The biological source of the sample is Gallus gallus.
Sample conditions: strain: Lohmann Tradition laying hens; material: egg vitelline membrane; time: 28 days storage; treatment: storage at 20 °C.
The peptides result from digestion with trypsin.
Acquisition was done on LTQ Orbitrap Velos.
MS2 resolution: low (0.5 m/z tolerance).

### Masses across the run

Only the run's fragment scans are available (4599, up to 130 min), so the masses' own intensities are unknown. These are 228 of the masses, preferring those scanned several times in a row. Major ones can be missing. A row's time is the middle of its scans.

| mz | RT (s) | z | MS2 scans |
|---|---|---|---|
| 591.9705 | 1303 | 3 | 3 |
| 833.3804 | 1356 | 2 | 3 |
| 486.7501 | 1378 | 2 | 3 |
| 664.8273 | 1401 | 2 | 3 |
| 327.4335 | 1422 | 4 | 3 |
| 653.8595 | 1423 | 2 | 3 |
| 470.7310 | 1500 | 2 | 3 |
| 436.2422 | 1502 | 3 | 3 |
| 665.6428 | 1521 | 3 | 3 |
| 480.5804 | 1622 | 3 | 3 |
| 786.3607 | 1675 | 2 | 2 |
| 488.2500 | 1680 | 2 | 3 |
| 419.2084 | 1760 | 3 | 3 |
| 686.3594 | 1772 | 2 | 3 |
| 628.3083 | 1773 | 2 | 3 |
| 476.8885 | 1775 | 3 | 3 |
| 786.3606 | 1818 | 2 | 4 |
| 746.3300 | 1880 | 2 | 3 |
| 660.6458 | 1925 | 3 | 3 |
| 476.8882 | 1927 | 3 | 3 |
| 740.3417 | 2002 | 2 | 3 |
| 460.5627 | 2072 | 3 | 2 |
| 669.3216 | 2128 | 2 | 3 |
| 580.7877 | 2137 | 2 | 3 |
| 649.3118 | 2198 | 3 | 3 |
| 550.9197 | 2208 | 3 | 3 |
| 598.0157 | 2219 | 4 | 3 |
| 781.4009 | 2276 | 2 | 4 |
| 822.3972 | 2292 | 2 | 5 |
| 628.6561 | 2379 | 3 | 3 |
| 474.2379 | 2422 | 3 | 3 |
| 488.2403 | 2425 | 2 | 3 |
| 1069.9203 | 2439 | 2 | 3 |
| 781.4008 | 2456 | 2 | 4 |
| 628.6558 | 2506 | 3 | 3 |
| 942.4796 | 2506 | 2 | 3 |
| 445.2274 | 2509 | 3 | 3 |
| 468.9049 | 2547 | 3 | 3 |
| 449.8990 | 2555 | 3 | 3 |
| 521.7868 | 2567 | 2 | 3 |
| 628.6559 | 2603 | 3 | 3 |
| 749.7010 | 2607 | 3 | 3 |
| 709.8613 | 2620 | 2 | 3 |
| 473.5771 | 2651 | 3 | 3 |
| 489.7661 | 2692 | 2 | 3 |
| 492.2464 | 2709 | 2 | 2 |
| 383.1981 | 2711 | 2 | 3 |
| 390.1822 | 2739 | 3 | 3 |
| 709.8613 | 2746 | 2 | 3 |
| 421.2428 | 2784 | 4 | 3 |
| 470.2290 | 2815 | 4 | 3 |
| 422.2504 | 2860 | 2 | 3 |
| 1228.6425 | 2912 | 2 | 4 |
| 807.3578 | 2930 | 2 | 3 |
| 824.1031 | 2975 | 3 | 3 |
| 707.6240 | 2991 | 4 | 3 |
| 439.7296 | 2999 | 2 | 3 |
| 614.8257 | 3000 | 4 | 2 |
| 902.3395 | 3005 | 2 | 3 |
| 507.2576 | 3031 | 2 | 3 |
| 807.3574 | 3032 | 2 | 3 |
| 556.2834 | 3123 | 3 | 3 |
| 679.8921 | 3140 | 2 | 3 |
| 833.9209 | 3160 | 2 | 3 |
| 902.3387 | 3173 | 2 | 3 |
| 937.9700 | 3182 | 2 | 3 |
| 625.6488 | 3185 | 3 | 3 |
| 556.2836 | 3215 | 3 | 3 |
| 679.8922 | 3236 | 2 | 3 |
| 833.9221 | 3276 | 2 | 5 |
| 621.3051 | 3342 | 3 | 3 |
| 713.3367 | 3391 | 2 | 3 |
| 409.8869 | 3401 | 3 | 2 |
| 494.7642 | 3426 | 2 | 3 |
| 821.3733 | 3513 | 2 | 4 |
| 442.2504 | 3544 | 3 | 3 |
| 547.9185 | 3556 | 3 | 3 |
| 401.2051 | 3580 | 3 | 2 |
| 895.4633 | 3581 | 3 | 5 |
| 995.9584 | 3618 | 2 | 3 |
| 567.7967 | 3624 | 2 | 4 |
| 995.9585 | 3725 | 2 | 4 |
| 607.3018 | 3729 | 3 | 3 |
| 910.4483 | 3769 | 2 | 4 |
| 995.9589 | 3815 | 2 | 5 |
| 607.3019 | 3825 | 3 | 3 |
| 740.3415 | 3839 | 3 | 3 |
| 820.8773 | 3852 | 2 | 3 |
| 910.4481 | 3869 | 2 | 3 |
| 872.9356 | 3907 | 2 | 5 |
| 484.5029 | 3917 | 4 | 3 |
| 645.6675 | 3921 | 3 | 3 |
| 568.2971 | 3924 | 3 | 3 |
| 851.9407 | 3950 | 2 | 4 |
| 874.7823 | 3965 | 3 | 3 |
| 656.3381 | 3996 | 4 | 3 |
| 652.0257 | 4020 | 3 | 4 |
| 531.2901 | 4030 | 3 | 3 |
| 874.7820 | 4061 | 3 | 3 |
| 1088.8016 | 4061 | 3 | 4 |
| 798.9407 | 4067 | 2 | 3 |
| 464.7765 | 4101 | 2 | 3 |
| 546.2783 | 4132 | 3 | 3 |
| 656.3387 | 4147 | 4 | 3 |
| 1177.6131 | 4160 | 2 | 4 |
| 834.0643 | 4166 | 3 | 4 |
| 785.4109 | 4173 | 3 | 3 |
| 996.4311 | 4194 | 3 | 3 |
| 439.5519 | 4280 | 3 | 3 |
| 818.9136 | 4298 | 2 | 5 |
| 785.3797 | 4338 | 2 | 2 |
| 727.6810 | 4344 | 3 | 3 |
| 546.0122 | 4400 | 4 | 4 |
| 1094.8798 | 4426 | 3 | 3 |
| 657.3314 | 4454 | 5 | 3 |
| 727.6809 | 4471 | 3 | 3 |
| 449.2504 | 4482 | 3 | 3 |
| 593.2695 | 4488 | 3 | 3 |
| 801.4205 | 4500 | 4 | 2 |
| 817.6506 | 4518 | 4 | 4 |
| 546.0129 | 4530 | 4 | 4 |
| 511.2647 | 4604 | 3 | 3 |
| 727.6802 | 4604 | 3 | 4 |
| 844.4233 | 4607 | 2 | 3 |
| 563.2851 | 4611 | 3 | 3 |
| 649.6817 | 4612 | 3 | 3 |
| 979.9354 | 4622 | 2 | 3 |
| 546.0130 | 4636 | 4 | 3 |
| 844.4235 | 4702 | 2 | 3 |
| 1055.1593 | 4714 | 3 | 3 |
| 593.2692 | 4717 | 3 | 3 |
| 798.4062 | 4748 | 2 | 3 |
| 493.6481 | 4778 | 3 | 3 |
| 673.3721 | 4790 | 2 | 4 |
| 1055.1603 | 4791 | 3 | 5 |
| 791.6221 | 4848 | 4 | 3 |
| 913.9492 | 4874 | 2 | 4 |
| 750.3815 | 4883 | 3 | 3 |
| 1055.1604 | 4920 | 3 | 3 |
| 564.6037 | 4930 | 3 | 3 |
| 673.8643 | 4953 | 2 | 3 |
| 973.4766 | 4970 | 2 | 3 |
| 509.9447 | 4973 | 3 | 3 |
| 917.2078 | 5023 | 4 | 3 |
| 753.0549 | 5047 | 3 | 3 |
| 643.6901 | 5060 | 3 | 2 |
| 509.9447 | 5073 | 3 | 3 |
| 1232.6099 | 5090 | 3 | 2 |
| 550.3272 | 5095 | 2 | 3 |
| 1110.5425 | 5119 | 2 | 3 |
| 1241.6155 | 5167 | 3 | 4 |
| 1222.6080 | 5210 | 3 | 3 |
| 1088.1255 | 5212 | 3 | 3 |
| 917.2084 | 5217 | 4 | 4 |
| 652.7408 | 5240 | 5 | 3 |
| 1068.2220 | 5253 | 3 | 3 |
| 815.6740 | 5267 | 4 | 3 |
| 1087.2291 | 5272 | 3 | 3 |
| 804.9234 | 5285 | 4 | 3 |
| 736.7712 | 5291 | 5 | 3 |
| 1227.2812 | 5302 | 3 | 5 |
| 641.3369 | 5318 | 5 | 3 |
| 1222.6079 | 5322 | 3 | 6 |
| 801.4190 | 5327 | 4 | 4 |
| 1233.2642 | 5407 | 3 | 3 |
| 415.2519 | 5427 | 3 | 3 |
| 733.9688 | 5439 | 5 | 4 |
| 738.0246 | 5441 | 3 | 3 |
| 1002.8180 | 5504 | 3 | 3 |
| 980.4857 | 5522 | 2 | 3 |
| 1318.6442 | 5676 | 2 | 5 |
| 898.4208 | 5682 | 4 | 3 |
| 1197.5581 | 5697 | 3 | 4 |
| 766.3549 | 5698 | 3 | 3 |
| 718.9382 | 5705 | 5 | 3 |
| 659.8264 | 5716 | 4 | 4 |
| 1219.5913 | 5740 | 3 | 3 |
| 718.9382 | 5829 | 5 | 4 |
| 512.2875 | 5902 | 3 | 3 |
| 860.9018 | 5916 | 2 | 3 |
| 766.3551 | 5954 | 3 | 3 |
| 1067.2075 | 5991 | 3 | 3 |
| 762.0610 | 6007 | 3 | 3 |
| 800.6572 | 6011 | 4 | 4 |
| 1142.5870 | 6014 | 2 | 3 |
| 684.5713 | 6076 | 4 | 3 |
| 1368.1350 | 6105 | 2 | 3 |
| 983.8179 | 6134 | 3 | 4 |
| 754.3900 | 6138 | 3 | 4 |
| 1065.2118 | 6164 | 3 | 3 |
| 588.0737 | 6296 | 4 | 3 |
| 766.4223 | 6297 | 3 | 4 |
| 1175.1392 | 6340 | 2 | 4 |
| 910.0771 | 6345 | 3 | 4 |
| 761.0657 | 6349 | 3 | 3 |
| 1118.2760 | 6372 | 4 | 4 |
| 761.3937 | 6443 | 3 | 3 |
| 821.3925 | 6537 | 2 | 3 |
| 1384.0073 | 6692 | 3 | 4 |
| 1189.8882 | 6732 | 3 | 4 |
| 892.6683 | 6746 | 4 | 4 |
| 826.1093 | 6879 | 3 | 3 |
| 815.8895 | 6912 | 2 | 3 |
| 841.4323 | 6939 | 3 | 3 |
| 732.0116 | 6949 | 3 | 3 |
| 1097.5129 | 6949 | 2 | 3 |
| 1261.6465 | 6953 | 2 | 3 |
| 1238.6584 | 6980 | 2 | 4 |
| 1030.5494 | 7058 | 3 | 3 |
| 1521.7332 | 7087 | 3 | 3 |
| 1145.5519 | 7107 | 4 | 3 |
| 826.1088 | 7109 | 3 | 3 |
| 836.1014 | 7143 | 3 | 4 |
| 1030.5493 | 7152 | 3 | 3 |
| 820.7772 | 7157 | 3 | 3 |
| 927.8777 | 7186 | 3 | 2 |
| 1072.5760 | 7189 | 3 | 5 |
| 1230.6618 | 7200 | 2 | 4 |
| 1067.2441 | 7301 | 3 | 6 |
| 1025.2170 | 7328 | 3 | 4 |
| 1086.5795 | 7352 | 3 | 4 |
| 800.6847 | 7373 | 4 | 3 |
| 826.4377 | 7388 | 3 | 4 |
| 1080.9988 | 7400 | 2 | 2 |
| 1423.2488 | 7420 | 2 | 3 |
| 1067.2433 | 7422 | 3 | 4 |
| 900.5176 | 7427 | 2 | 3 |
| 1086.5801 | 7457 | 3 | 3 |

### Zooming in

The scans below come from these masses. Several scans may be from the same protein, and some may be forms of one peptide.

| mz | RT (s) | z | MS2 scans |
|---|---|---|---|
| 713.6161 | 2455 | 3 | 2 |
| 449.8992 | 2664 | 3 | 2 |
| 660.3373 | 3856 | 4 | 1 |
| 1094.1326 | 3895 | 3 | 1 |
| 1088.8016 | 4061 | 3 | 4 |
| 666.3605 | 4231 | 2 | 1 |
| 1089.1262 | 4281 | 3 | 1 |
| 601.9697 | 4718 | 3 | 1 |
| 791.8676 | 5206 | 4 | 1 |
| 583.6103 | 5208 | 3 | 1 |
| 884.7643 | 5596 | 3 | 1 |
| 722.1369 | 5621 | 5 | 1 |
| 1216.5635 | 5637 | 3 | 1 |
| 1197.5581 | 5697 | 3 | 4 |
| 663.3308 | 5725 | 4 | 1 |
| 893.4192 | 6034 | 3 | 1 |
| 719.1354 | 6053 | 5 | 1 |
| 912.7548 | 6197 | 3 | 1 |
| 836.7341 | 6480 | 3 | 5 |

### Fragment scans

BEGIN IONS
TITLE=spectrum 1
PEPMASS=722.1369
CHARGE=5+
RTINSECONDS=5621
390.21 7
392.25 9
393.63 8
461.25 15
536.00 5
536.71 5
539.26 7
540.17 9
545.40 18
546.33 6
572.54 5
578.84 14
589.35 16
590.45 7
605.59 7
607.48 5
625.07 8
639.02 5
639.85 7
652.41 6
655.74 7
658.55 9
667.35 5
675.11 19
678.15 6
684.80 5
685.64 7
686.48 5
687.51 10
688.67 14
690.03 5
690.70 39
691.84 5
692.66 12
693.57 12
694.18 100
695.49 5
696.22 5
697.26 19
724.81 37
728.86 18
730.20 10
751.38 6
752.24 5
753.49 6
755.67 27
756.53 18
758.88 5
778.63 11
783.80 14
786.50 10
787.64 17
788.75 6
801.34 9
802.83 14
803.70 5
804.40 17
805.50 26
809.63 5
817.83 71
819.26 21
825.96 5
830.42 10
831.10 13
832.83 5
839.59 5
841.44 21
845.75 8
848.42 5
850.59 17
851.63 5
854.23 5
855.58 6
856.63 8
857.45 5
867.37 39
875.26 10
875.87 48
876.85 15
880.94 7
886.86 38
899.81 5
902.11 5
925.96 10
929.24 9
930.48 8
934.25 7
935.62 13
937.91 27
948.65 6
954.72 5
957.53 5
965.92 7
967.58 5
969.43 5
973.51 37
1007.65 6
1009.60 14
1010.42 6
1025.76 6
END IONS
Peak assignments: no assignments
Peptide: no peptide assigned

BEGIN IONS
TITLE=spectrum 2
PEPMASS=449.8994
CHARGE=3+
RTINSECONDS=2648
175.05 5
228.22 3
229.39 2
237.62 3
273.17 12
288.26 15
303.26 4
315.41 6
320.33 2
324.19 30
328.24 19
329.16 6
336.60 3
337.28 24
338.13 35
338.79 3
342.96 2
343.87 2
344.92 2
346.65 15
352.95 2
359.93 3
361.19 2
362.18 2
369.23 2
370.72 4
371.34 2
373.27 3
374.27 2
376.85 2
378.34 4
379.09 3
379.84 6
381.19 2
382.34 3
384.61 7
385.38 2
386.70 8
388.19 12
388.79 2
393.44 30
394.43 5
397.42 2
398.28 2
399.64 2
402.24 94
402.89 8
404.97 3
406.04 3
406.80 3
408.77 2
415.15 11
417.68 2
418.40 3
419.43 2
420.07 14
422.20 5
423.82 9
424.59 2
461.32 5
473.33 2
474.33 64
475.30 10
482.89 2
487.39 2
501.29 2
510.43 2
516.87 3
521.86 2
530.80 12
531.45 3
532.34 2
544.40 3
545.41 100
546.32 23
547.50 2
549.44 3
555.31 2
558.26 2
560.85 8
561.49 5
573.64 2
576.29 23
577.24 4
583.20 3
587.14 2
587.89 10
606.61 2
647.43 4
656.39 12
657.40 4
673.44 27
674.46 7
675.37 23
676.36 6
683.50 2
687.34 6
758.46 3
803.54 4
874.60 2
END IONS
Peak assignments: no assignments
Peptide: not identified

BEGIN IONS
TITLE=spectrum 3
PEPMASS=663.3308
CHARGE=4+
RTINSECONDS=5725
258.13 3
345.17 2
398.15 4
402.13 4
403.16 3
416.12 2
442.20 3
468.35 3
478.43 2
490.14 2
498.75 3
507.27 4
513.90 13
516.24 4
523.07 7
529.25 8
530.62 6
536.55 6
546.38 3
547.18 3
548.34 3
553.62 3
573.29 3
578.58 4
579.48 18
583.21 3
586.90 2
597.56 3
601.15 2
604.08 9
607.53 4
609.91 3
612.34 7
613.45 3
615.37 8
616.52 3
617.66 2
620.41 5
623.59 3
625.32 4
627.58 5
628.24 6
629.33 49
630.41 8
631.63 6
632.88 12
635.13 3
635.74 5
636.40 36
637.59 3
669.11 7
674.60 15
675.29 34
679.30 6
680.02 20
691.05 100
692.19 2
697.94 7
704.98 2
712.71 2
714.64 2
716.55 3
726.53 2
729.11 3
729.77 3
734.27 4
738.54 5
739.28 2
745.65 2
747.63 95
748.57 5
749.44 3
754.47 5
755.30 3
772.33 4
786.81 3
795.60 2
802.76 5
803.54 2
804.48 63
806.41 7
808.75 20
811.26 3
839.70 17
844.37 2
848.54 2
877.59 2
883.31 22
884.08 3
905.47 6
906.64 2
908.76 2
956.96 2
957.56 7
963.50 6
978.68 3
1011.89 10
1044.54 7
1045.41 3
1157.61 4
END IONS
Peak assignments: [(620.41, "y5"), (806.41, "y7"), (877.59, "y8"), (604.08, "y11 2+"), (691.05, "y13 2+"), (747.63, "y14 2+"), (839.70, "y16 2+"), (883.31, "y17 2+"), (1011.89, "y19 2+"), (808.75, "y22 3+"), (402.13, "b3"), (516.24, "b4"), (629.33, "b5"), (726.53, "b6"), (1044.54, "b9"), (1157.61, "b10"), (579.48, "b10 2+"), (630.41, "b5 M+1"), (1045.41, "b9 M+1")]
Peptide: NLC[Propionamide]NIPC[Carbamidomethyl]SALLSSDITASVNC[Carbamidomethyl]AKK
Assignment confidence: 85%
Other candidates: nothing close

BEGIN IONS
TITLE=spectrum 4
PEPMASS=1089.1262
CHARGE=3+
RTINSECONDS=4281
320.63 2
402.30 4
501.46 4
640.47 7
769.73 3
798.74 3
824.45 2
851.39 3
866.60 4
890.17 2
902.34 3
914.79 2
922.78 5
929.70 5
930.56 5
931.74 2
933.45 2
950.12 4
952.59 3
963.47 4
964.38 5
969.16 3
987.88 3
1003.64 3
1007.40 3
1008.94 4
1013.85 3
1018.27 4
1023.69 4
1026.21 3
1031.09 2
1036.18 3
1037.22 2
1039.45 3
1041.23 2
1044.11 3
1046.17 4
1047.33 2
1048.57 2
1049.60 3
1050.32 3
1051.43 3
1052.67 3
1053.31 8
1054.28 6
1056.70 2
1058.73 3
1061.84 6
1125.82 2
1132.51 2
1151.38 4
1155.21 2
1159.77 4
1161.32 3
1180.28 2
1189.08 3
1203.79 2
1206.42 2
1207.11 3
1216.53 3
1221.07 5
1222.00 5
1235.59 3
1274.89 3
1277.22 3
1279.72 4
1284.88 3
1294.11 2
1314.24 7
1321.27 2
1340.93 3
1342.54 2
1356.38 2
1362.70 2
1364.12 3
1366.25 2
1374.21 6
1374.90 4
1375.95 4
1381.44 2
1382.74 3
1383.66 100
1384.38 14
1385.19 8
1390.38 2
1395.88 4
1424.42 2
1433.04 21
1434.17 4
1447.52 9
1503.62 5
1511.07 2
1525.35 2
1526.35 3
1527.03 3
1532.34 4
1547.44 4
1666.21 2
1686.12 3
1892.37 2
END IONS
Peak assignments: no assignments
Peptide: unassigned

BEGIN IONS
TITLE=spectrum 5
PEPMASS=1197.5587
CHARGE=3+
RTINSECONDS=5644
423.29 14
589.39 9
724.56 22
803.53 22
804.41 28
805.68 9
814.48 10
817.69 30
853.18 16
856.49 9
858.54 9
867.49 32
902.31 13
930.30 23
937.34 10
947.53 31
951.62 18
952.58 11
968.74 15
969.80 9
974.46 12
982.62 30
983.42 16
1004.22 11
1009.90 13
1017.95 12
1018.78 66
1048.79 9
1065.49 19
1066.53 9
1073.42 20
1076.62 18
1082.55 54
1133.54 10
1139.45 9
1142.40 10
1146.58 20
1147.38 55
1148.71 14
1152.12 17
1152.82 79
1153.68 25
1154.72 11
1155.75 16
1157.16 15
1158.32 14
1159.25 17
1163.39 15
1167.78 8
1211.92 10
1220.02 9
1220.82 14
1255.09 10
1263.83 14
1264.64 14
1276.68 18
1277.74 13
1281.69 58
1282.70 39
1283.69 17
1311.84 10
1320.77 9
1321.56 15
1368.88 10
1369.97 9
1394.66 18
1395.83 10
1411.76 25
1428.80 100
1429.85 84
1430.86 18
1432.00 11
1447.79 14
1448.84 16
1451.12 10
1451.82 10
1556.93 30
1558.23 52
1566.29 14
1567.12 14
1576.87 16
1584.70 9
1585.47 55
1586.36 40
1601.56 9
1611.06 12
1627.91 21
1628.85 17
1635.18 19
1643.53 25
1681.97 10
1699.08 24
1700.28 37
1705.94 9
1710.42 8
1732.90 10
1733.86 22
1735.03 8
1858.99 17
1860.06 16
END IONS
Peak assignments: [(589.39, "y5"), (804.41, "y7"), (951.62, "y8"), (1065.49, "y9"), (1152.82, "y10"), (1281.69, "y11"), (1428.80, "y12"), (1556.93, "y13"), (1627.91, "y14"), (1858.99, "y16"), (423.29, "b4"), (856.49, "b7"), (1076.62, "b9"), (1276.68, "b11"), (1447.79, "b13"), (724.56, "b13 2+"), (817.69, "b14 2+"), (1732.90, "b15"), (982.62, "b17 2+"), (1155.75, "b20 2+"), (1320.77, "b23 2+"), (1601.56, "b28 2+"), (1411.76, "y12-NH3"), (1699.08, "y29 2+ or y15"), (952.58, "y8 M+1"), (1066.53, "y9 M+1"), (1153.68, "y10 M+1"), (1277.74, "b11 M+1"), (1282.70, "y11 M+1"), (1429.85, "y12 M+1"), (1628.85, "y14 M+1"), (1860.06, "y16 M+1")]
Peptide: HGLDNYRGYSLGNWVC[Carbamidomethyl]AAKFESNFNTQATNR
Assignment confidence: 99%
Other candidates: nothing close

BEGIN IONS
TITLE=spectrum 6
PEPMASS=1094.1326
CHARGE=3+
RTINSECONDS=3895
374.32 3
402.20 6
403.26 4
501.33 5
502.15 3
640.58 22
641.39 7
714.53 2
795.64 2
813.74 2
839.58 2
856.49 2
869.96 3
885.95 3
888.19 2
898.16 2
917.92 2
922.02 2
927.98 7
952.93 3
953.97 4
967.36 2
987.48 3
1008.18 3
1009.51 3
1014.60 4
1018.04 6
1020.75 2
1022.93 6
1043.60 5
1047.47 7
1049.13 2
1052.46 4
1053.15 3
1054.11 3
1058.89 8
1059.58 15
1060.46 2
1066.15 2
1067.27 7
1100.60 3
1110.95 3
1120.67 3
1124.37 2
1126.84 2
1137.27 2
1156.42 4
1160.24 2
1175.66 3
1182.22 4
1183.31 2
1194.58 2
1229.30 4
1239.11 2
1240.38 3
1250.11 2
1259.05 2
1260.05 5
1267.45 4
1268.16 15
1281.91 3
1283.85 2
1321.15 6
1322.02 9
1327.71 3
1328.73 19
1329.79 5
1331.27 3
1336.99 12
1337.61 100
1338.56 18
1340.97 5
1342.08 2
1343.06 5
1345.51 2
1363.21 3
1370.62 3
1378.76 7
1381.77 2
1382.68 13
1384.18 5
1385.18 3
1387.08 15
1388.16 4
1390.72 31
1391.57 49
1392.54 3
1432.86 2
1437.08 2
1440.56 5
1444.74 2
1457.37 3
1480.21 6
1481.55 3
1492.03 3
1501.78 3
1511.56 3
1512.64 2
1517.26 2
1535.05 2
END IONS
Peak assignments: no assignments
Peptide: unidentified

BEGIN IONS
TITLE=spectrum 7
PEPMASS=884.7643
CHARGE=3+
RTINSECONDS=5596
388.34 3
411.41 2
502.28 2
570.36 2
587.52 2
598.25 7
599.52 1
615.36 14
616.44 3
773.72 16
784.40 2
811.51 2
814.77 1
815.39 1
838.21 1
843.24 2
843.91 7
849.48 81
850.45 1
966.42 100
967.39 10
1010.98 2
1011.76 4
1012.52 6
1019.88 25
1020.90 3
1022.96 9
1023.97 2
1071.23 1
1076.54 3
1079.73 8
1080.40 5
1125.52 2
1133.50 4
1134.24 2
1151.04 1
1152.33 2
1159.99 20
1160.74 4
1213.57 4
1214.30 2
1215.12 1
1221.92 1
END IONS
Peak assignments: no assignments
Peptide: no confident match

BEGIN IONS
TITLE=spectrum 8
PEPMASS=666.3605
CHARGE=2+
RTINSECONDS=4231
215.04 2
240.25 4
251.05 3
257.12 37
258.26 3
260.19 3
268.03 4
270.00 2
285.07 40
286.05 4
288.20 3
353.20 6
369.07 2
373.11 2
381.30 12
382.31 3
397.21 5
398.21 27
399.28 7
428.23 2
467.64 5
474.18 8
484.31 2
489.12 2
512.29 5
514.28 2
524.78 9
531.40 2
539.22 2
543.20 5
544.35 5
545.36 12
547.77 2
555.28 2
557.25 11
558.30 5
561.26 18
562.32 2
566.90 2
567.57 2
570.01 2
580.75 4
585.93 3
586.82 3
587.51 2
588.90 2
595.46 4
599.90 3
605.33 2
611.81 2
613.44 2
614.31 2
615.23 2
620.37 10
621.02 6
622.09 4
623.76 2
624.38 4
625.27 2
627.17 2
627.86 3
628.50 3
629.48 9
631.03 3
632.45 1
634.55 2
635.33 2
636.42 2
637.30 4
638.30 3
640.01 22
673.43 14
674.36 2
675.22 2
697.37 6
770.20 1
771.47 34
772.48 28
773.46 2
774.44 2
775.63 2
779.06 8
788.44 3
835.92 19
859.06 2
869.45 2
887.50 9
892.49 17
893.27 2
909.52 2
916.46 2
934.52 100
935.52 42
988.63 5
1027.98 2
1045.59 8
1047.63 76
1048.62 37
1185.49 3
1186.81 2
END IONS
Peak assignments: [(260.19, "y2"), (397.21, "y3"), (557.25, "y4"), (771.47, "y6"), (934.52, "y7"), (1047.63, "y8"), (524.78, "y8 2+"), (285.07, "b2"), (398.21, "b3"), (561.26, "b4"), (381.30, "b3-NH3"), (543.20, "b4-H2O"), (544.35, "b4-NH3"), (257.12, "a2"), (382.31, "b3-NH3 M+1"), (399.28, "b3 M+1"), (558.30, "y4 M+1"), (562.32, "b4 M+1"), (1048.62, "y8 M+1")]
Peptide: [Carbamidomethyl]-NLIYITC[Carbamidomethyl]HLK
Assignment confidence: 80%
Other candidates: nothing close

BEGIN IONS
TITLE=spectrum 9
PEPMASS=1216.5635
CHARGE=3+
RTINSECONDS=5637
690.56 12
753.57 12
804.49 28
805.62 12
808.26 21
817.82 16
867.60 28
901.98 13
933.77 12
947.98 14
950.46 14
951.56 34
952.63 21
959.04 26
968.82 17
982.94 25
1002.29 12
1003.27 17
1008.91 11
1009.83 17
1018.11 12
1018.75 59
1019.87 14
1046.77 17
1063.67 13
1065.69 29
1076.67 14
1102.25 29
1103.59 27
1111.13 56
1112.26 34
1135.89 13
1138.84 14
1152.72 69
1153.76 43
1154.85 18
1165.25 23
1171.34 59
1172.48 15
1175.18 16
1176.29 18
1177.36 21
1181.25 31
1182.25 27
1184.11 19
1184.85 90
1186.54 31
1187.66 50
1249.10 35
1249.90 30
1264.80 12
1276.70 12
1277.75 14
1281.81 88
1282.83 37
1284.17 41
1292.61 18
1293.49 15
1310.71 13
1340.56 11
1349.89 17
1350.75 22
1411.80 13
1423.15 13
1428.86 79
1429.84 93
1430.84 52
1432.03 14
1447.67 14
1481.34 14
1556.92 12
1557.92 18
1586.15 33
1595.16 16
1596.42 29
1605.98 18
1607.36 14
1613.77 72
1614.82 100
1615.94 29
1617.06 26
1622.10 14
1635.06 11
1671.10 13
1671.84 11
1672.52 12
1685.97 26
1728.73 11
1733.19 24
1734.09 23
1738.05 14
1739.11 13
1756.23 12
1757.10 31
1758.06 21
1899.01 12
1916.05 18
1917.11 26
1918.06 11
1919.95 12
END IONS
Compared with scan 5, the neutral mass is about 57.01 Da heavier. Shared peaks include scan 5's b14 2+, b17 2+, y7, y8, y9, y10, y11 and y12. Shifted by that mass: that scan's y16 to 1916.05.
Peak assignments: [(690.56, "y6"), (804.49, "y7"), (951.56, "y8"), (1065.69, "y9"), (1152.72, "y10"), (1281.81, "y11"), (1428.86, "y12"), (1916.05, "y16"), (1186.54, "y20 2+"), (1671.10, "y28 2+"), (1171.34, "y30 3+"), (1076.67, "b9"), (1276.70, "b11"), (1447.67, "b13"), (817.82, "b14 2+"), (982.94, "b17 2+"), (1018.11, "b18 2+"), (1411.80, "y12-NH3"), (1429.84, "b13-H2O"), (1756.23, "y30 2+ or y15"), (805.62, "y7 M+1"), (952.63, "y8 M+1"), (1153.76, "y10 M+1"), (1282.83, "y11 M+1"), (1430.84, "b13-H2O M+1"), (1917.11, "y16 M+1")]
Peptide: HGLDNYRGYSLGNWVC[Carbamidomethyl]AAK[Carbamidomethyl]FESNFNTQATNR
Assignment confidence: 70%
Other candidates: nothing close

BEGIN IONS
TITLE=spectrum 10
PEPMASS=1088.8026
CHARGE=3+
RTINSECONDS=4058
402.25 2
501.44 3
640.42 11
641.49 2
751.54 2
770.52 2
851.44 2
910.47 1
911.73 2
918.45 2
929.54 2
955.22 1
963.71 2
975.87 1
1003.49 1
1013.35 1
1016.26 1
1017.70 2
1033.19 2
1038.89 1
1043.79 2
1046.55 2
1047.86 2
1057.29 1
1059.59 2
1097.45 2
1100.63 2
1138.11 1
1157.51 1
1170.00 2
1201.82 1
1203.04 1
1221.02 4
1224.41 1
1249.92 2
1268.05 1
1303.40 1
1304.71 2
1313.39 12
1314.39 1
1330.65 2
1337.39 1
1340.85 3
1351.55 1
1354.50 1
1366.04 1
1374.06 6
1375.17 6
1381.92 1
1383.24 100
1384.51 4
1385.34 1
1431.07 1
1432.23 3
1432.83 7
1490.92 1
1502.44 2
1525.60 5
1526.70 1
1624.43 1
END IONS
Peak assignments: [(640.42, "y6"), (1100.63, "y10"), (1432.23, "y25 2+"), (1525.60, "y26 2+"), (501.44, "b4"), (1340.85, "b12"), (1313.39, "b22 2+"), (1502.44, "b26 2+"), (641.49, "y6 M+1")]
Peptide: NTWVPVEGSRDVC[Carbamidomethyl]NC[Carbamidomethyl]C[Carbamidomethyl]ETGNC[Carbamidomethyl]EPPALSR
Assignment confidence: 90%
Other candidates: nothing close

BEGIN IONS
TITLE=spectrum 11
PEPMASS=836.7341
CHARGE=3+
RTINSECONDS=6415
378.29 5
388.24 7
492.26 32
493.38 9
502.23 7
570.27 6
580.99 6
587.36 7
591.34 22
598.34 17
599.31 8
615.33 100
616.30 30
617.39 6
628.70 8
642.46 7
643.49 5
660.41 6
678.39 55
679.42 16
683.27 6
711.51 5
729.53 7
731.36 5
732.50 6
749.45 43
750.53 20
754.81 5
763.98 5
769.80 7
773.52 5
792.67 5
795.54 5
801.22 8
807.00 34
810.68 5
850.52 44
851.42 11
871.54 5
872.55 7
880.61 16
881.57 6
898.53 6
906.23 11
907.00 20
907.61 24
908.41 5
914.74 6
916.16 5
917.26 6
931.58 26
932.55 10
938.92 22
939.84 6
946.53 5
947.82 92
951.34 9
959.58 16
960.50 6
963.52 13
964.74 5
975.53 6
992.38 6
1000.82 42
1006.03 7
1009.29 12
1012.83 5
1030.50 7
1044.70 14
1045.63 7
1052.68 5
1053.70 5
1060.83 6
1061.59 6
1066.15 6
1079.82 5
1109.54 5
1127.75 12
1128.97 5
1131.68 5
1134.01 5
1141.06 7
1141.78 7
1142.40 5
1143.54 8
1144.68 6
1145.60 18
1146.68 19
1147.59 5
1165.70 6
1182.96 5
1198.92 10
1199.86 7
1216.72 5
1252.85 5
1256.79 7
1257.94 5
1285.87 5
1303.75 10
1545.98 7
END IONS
Peak assignments: [(378.29, "y3"), (492.26, "y4"), (591.34, "y5"), (678.39, "y6"), (749.45, "y7"), (850.52, "y8"), (963.52, "y9"), (1165.70, "y11"), (947.82, "y18 2+"), (1141.06, "y21 2+"), (388.24, "b3"), (502.23, "b4"), (615.33, "b5"), (872.55, "b7"), (1030.50, "b9"), (1143.54, "b10"), (1256.79, "b11"), (773.52, "b14 2+"), (880.61, "b16 2+"), (1009.29, "b19 2+"), (1066.15, "b20 2+"), (660.41, "y6-H2O"), (946.53, "y9-NH3"), (598.34, "b5-NH3"), (907.00, "b17-H2O 2+"), (959.58, "b18 2+ or b8"), (493.38, "y4 M+1"), (599.31, "b5-NH3 M+1"), (616.30, "b5 M+1"), (679.42, "y6 M+1"), (750.53, "y7 M+1"), (851.42, "y8 M+1"), (1144.68, "b10 M+1"), (1257.94, "b11 M+1")]
Peptide: NLC[Carbamidomethyl]NIPC[Carbamidomethyl]SALLSSDITASVNC[Carbamidomethyl]AK
Assignment confidence: 99%
Other candidates: nothing close

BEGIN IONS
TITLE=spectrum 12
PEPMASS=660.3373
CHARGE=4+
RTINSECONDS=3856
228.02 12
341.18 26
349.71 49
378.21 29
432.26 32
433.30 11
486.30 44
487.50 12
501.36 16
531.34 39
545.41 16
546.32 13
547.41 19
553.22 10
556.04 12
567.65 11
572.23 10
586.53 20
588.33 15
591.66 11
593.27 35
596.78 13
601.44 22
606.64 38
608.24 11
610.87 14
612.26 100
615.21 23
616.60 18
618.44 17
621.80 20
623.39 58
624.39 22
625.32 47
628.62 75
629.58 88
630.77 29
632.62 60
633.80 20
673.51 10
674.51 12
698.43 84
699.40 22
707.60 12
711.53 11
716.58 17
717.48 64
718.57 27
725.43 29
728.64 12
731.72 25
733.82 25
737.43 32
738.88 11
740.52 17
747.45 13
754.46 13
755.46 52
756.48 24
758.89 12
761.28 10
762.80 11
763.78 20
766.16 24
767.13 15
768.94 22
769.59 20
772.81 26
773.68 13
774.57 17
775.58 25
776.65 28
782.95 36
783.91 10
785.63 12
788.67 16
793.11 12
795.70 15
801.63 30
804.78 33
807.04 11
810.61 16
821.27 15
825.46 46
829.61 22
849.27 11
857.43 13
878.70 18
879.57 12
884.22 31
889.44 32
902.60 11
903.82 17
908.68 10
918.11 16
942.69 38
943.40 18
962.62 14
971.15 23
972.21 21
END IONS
Peak assignments: [(486.30, "y4"), (601.44, "y5"), (698.43, "y6"), (349.71, "y6 2+"), (755.46, "y7"), (804.78, "y21 3+"), (341.18, "b3"), (785.63, "b13 2+"), (821.27, "b14 2+"), (942.69, "b16 2+"), (971.15, "b17 2+"), (878.70, "b15 2+ or b7"), (699.40, "y6 M+1"), (756.48, "y7 M+1")]
Peptide: NLIYITC[Carbamidomethyl]HLKVTP[Oxidation]ADQGPDPQNK
Assignment confidence: 70%
Other candidates: NLIYITC[Carbamidomethyl]H[Oxidation]LKVTPADQGPDPQNK (prob. 10%)

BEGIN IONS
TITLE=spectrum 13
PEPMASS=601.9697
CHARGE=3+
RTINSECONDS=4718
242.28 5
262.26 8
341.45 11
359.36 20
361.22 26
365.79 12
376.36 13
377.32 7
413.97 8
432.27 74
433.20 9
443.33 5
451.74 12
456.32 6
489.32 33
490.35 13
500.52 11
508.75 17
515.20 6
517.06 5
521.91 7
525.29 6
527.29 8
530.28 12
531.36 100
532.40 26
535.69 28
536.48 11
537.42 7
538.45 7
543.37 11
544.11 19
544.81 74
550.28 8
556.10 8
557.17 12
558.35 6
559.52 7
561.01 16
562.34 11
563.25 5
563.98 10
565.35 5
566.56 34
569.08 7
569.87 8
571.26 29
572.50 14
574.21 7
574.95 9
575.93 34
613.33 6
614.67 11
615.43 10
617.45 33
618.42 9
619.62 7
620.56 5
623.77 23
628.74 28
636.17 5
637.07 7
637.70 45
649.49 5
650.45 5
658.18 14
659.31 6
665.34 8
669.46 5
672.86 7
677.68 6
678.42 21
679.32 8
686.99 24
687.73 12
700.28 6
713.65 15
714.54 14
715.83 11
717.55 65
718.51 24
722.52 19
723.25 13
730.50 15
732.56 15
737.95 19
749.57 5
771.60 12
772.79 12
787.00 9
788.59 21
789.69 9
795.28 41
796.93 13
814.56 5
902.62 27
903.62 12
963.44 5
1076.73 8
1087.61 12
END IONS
Peak assignments: [(361.22, "y2"), (432.27, "y3"), (531.36, "y4"), (717.55, "y5"), (359.36, "y5 2+"), (788.59, "y6"), (732.56, "y13 2+"), (242.28, "b2"), (341.45, "b3"), (543.37, "b5"), (1087.61, "b11"), (637.70, "b12 2+"), (686.99, "b13 2+"), (722.52, "b14 2+"), (713.65, "b14-H2O 2+"), (902.62, "y7 or b9"), (433.20, "y3 M+1"), (532.40, "y4 M+1"), (718.51, "y5 M+1"), (789.69, "y6 M+1")]
Peptide: KIVSDGNGMNAWVAWR
Assignment confidence: 99%
Other candidates: nothing close

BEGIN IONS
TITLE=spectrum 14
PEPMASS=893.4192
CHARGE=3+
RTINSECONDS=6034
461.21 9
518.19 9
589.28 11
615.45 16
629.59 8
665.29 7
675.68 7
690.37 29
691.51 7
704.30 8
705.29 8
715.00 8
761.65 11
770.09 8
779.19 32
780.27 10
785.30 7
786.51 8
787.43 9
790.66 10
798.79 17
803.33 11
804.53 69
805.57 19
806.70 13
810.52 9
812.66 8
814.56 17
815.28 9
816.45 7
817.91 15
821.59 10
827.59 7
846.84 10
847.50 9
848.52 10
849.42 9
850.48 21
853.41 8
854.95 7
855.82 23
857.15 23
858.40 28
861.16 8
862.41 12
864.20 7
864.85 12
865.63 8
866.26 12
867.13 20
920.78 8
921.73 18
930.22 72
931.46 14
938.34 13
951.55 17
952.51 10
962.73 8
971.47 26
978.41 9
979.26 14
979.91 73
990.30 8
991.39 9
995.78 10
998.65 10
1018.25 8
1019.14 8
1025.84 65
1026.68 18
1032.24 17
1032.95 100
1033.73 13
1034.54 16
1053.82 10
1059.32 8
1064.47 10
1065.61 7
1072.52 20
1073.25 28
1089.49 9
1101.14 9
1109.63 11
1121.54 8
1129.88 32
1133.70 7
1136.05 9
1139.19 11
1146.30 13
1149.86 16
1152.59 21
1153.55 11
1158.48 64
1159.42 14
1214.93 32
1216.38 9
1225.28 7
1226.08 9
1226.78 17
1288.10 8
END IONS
Against scan 5, this peptide measures about 912.42 Da lighter. The peaks in common include scan 5's y5, y7, y8 and y10.
Peak assignments: [(461.21, "y4"), (589.28, "y5"), (690.37, "y6"), (804.53, "y7"), (951.55, "y8"), (1152.59, "y10"), (715.00, "y12 2+"), (779.19, "y13 2+"), (814.56, "y14 2+"), (930.22, "y16 2+"), (979.91, "y17 2+"), (1072.52, "y18 2+"), (1129.88, "y19 2+"), (1158.48, "y20 2+"), (1214.93, "y21 2+"), (1109.63, "b19 2+"), (704.30, "b6-NH3"), (1034.54, "b9-NH3"), (691.51, "y6 M+1"), (805.57, "y7 M+1"), (952.51, "y8 M+1"), (1153.55, "y10 M+1")]
Peptide: YSLGNWVC[Carbamidomethyl]AAKFESNFNTQATNR
Assignment confidence: 99%
Other candidates: nothing close

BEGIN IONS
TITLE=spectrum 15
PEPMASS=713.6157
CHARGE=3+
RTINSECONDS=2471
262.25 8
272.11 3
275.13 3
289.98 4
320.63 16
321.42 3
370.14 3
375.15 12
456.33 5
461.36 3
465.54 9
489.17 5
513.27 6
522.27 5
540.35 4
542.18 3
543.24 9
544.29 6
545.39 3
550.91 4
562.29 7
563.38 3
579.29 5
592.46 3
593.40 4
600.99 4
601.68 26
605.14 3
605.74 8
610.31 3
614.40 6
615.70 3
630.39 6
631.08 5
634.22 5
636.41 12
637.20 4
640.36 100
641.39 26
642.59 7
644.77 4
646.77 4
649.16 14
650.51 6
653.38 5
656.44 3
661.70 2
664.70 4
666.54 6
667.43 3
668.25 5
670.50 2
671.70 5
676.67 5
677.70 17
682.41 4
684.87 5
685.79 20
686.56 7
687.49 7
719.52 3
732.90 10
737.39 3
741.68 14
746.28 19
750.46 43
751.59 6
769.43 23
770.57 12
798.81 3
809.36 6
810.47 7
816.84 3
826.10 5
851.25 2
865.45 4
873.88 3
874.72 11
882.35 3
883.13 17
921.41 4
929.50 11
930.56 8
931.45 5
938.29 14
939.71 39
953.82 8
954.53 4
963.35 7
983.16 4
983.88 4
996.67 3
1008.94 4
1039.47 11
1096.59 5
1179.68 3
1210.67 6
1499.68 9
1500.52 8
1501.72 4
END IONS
Relative to scan 10, the neutral mass is about 1125.56 Da lighter. The peaks in common include scan 10's y6. Shifted by that mass, divided by the ion's charge: scan 10's b22 2+ to 750.46 (b12 2+ here), b26 2+ to 939.71 (b16 2+ here).
Peak assignments: [(262.25, "y2"), (543.24, "y5"), (640.36, "y6"), (320.63, "y6 2+"), (769.43, "y7"), (929.50, "y8"), (465.54, "y8 2+"), (522.27, "y9 2+"), (550.91, "y10 2+"), (601.68, "y11 2+"), (746.28, "y13 2+"), (489.17, "b4"), (649.16, "b5"), (809.36, "b6"), (938.29, "b7"), (1039.47, "b8"), (605.74, "b10 2+"), (685.79, "b11 2+"), (750.46, "b12 2+"), (798.81, "b13 2+"), (939.71, "b16 2+"), (375.15, "b3 or y3"), (883.13, "y15 2+ or b15 2+"), (641.39, "y6 M+1"), (770.57, "y7 M+1"), (930.56, "y8 M+1")]
Peptide: DVC[Carbamidomethyl]NC[Carbamidomethyl]C[Carbamidomethyl]ETGNC[Carbamidomethyl]EPPALSR
Assignment confidence: 99%
Other candidates: nothing close

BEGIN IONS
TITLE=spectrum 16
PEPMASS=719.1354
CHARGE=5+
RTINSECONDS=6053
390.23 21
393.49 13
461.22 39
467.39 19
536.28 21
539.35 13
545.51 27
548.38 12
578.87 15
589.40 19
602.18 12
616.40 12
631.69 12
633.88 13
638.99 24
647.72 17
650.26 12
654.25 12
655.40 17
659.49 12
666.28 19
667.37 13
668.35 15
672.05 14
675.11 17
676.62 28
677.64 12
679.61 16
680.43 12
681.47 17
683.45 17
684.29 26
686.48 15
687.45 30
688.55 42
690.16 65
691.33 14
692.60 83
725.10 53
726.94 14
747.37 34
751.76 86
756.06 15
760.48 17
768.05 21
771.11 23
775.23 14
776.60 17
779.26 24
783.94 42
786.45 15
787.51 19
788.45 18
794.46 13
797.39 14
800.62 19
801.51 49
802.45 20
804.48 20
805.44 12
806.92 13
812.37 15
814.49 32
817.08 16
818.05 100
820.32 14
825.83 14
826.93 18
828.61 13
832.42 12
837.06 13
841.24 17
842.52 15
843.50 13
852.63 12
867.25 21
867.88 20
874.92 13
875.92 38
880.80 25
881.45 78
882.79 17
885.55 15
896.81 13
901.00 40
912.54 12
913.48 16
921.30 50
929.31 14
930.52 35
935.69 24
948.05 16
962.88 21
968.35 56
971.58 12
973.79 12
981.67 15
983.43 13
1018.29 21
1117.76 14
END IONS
Peak assignments: [(390.23, "y3"), (461.22, "y4"), (589.40, "y5"), (690.16, "y6"), (804.48, "y7"), (913.48, "b8"), (638.99, "b11 2+"), (725.10, "b13 2+"), (818.05, "b14 2+"), (881.45, "b23 3+"), (968.35, "b25 3+"), (814.49, "y14 2+ or b21 3+"), (691.33, "y6 M+1"), (805.44, "y7 M+1")]
Peptide: HGLDNYRGYSLGN[Deamidated]WVC[Carbamidomethyl]AAKFESNFNTQATNR
Assignment confidence: 45%
Other candidates: HGLDN[Deamidated]YRGYSLGNWVC[Carbamidomethyl]AAKFESNFNTQATNR (prob. 35%); HGLDNYRGYSLGNWVC[Carbamidomethyl]AAKFESNFN[Deamidated]TQATNR (prob. 10%)

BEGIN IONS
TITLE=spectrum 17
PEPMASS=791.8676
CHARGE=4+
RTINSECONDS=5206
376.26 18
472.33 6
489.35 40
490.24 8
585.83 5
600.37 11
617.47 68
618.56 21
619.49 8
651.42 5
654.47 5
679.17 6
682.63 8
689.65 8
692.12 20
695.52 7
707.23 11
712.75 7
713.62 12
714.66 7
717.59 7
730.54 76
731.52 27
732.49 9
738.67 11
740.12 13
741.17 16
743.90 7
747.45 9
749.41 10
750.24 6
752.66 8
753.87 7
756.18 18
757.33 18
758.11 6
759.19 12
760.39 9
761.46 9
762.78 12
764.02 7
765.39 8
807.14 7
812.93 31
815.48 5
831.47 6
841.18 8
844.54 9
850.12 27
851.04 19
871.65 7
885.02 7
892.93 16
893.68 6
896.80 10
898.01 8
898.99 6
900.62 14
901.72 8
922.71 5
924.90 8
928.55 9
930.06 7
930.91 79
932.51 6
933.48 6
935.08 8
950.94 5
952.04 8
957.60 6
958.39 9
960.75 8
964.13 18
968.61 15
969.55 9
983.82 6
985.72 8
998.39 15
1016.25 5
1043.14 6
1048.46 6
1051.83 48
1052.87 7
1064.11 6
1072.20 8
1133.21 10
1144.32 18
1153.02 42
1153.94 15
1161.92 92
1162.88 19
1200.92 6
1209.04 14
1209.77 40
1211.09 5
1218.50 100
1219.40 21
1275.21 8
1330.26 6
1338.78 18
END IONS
Peak assignments: [(376.26, "y3"), (489.35, "y4"), (617.47, "y5"), (730.54, "y6"), (900.62, "y8"), (896.80, "y24 3+"), (871.65, "b15 2+"), (1051.83, "b19 2+"), (1133.21, "b20 2+"), (1161.92, "b21 2+"), (1218.50, "b22 2+"), (1338.78, "b24 2+"), (472.33, "y4-NH3"), (600.37, "y5-NH3"), (490.24, "y4 M+1"), (618.56, "y5 M+1"), (731.52, "y6 M+1"), (901.72, "y8 M+1")]
Peptide: FESNFN[Deamidated]TQATNRNTDGSTDYGILQINSR
Assignment confidence: 35%
Other candidates: FESN[Deamidated]FNTQATNRNTDGSTDYGILQINSR (prob. 25%); FESNFNTQATNRN[Deamidated]TDGSTDYGILQINSR (prob. 5%); FESNFNTQATN[Deamidated]RNTDGSTDYGILQINSR (prob. 5%)

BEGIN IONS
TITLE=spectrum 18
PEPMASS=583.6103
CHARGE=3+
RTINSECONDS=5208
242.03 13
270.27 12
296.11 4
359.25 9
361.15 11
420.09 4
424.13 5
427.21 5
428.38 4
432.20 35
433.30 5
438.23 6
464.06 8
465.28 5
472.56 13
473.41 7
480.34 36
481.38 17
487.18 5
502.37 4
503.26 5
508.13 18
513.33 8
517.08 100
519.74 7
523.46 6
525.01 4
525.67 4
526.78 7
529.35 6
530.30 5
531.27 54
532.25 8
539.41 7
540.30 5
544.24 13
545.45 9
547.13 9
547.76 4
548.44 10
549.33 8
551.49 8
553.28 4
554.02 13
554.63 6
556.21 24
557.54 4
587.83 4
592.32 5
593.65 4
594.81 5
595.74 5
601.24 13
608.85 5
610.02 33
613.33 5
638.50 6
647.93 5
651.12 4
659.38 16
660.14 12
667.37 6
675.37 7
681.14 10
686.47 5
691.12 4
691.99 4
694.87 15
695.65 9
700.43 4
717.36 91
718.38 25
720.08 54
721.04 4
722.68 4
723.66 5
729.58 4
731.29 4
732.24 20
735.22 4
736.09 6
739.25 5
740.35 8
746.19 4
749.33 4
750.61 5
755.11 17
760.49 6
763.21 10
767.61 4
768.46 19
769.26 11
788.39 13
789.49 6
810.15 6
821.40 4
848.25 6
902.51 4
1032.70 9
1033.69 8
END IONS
Against scan 13, the neutral mass is about 55.08 Da lighter. Recurring here: scan 13's y2, y3, y4, y5, y5 2+ and y6. Shifted by that mass, divided by the ion's charge: that scan's b12 2+ to 610.02 (b11 2+ here), b13 2+ to 659.38 (b12 2+ here), b14 2+ to 694.87 (b13 2+ here).
Peak assignments: [(361.15, "y2"), (432.20, "y3"), (531.27, "y4"), (717.36, "y5"), (359.25, "y5 2+"), (788.39, "y6"), (902.51, "y7"), (554.02, "y9 2+"), (740.35, "y13 2+"), (270.27, "b2"), (517.08, "b10 2+"), (610.02, "b11 2+"), (659.38, "b12 2+"), (694.87, "b13 2+"), (513.33, "y4-H2O"), (433.30, "y3 M+1"), (532.25, "y4 M+1"), (718.38, "y5 M+1"), (789.49, "y6 M+1")]
Peptide: [Carbamidomethyl]-IVSDGNGM[Oxidation]NAWVAWR
Assignment confidence: 50%
Other candidates: IVSD[Carbamidomethyl]GNGM[Oxidation]NAWVAWR (prob. 10%)

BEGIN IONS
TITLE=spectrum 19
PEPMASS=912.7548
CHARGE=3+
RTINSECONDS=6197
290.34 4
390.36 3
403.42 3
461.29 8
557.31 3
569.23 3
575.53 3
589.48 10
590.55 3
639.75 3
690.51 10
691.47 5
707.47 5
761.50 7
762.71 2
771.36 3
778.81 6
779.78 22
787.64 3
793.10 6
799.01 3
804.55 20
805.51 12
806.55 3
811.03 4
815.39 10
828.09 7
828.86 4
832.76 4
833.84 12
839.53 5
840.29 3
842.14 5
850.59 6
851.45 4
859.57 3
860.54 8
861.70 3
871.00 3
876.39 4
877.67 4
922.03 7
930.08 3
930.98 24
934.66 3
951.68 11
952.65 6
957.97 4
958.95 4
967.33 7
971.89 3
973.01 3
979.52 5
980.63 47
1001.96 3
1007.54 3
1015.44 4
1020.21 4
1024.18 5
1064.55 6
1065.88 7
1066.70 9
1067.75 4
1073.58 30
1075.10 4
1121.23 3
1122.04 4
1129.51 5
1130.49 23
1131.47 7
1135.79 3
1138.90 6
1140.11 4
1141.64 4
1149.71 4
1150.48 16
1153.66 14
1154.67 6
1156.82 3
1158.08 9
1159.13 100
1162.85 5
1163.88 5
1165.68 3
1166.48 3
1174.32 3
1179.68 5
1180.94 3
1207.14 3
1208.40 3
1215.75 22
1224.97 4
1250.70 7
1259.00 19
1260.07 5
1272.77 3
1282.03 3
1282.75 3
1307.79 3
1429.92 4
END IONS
Relative to scan 14, the neutral mass is about 58.01 Da heavier. Recurring here: scan 14's y5, y6, y7 and y8.
Peak assignments: [(390.36, "y3"), (589.48, "y5"), (690.51, "y6"), (804.55, "y7"), (951.68, "y8"), (1066.70, "y9"), (1153.66, "y10"), (1282.75, "y11"), (779.78, "y13 2+"), (850.59, "y15 2+"), (1130.49, "y19 2+"), (1259.00, "y22 2+"), (877.67, "b8"), (1179.68, "b11"), (1307.79, "b12"), (1024.18, "b18 2+"), (761.50, "b7-NH3"), (859.57, "b8-H2O"), (860.54, "b8-NH3"), (833.84, "y22-H2O 3+ or y22-NH3 3+"), (590.55, "y5 M+1"), (691.47, "y6 M+1"), (805.51, "y7 M+1"), (861.70, "b8-NH3 M+1"), (952.65, "y8 M+1"), (1067.75, "y9 M+1"), (1154.67, "y10 M+1")]
Peptide: GYSLGNWVC[Carbamidomethyl]AAKFESN[Deamidated]FNTQATNR
Assignment confidence: 60%
Other candidates: GYSLGNWVC[Carbamidomethyl]AAKFESNFN[Deamidated]TQATNR (prob. 25%); GYSLGNWVC[Carbamidomethyl]AAKFESNFNTQ[Deamidated]ATNR (prob. 10%)

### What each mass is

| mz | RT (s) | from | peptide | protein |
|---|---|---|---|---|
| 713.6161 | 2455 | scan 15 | DVC[Carbamidomethyl]NC[Carbamidomethyl]C[Carbamidomethyl]ETGNC[Carbamidomethyl]EPPALSR | ZP3 |
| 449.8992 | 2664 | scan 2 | unknown | - |
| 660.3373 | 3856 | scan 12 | NLIYITC[Carbamidomethyl]HLKVTP[Oxidation]ADQGPDPQNK (site uncertain) | ZP3 |
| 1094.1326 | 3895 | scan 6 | unknown | - |
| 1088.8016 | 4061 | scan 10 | NTWVPVEGSRDVC[Carbamidomethyl]NC[Carbamidomethyl]C[Carbamidomethyl]ETGNC[Carbamidomethyl]EPPALSR | ZP3 |
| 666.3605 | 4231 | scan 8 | [Carbamidomethyl]-NLIYITC[Carbamidomethyl]HLK (uncertain) | ZP3, if the peptide is right |
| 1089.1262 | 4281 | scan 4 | unknown | - |
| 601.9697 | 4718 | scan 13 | KIVSDGNGMNAWVAWR | LYZ |
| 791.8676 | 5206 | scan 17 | FESNFN[Deamidated]TQATNRNTDGSTDYGILQINSR (only a guess) | LYZ, if the peptide is right |
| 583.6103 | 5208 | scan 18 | [Carbamidomethyl]-IVSDGNGM[Oxidation]NAWVAWR (uncertain) | LYZ, if the peptide is right |
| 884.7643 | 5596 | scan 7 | unknown | - |
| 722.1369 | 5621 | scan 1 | unknown | - |
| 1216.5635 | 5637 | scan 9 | HGLDNYRGYSLGNWVC[Carbamidomethyl]AAK[Carbamidomethyl]FESNFNTQATNR (uncertain) | LYZ, if the peptide is right |
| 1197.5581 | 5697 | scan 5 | HGLDNYRGYSLGNWVC[Carbamidomethyl]AAKFESNFNTQATNR | LYZ |
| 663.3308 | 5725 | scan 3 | NLC[Propionamide]NIPC[Carbamidomethyl]SALLSSDITASVNC[Carbamidomethyl]AKK | LYZ |
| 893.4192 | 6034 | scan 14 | YSLGNWVC[Carbamidomethyl]AAKFESNFNTQATNR | LYZ |
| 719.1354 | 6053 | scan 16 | HGLDNYRGYSLGN[Deamidated]WVC[Carbamidomethyl]AAKFESNFNTQATNR (site uncertain) | LYZ |
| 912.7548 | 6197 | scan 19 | GYSLGNWVC[Carbamidomethyl]AAKFESN[Deamidated]FNTQATNR (site uncertain) | LYZ |
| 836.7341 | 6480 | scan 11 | NLC[Carbamidomethyl]NIPC[Carbamidomethyl]SALLSSDITASVNC[Carbamidomethyl]AK | LYZ |

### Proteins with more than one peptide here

- Scans 3, 5, 11, 13, 14, 16 and 19: 6 peptides of Lysozyme C (LYZ, P00698). These scans cover residues 33-63 and 92-130 of its 147 residues. Scans 9, 17 and 18 may belong here too.
- Scans 10, 12 and 15: 3 peptides of Zona pellucida sperm-binding protein 3 (ZP3, P79762). These scans cover residues 289-311 and 320-347 of its 437 residues. Scan 8 may belong here too.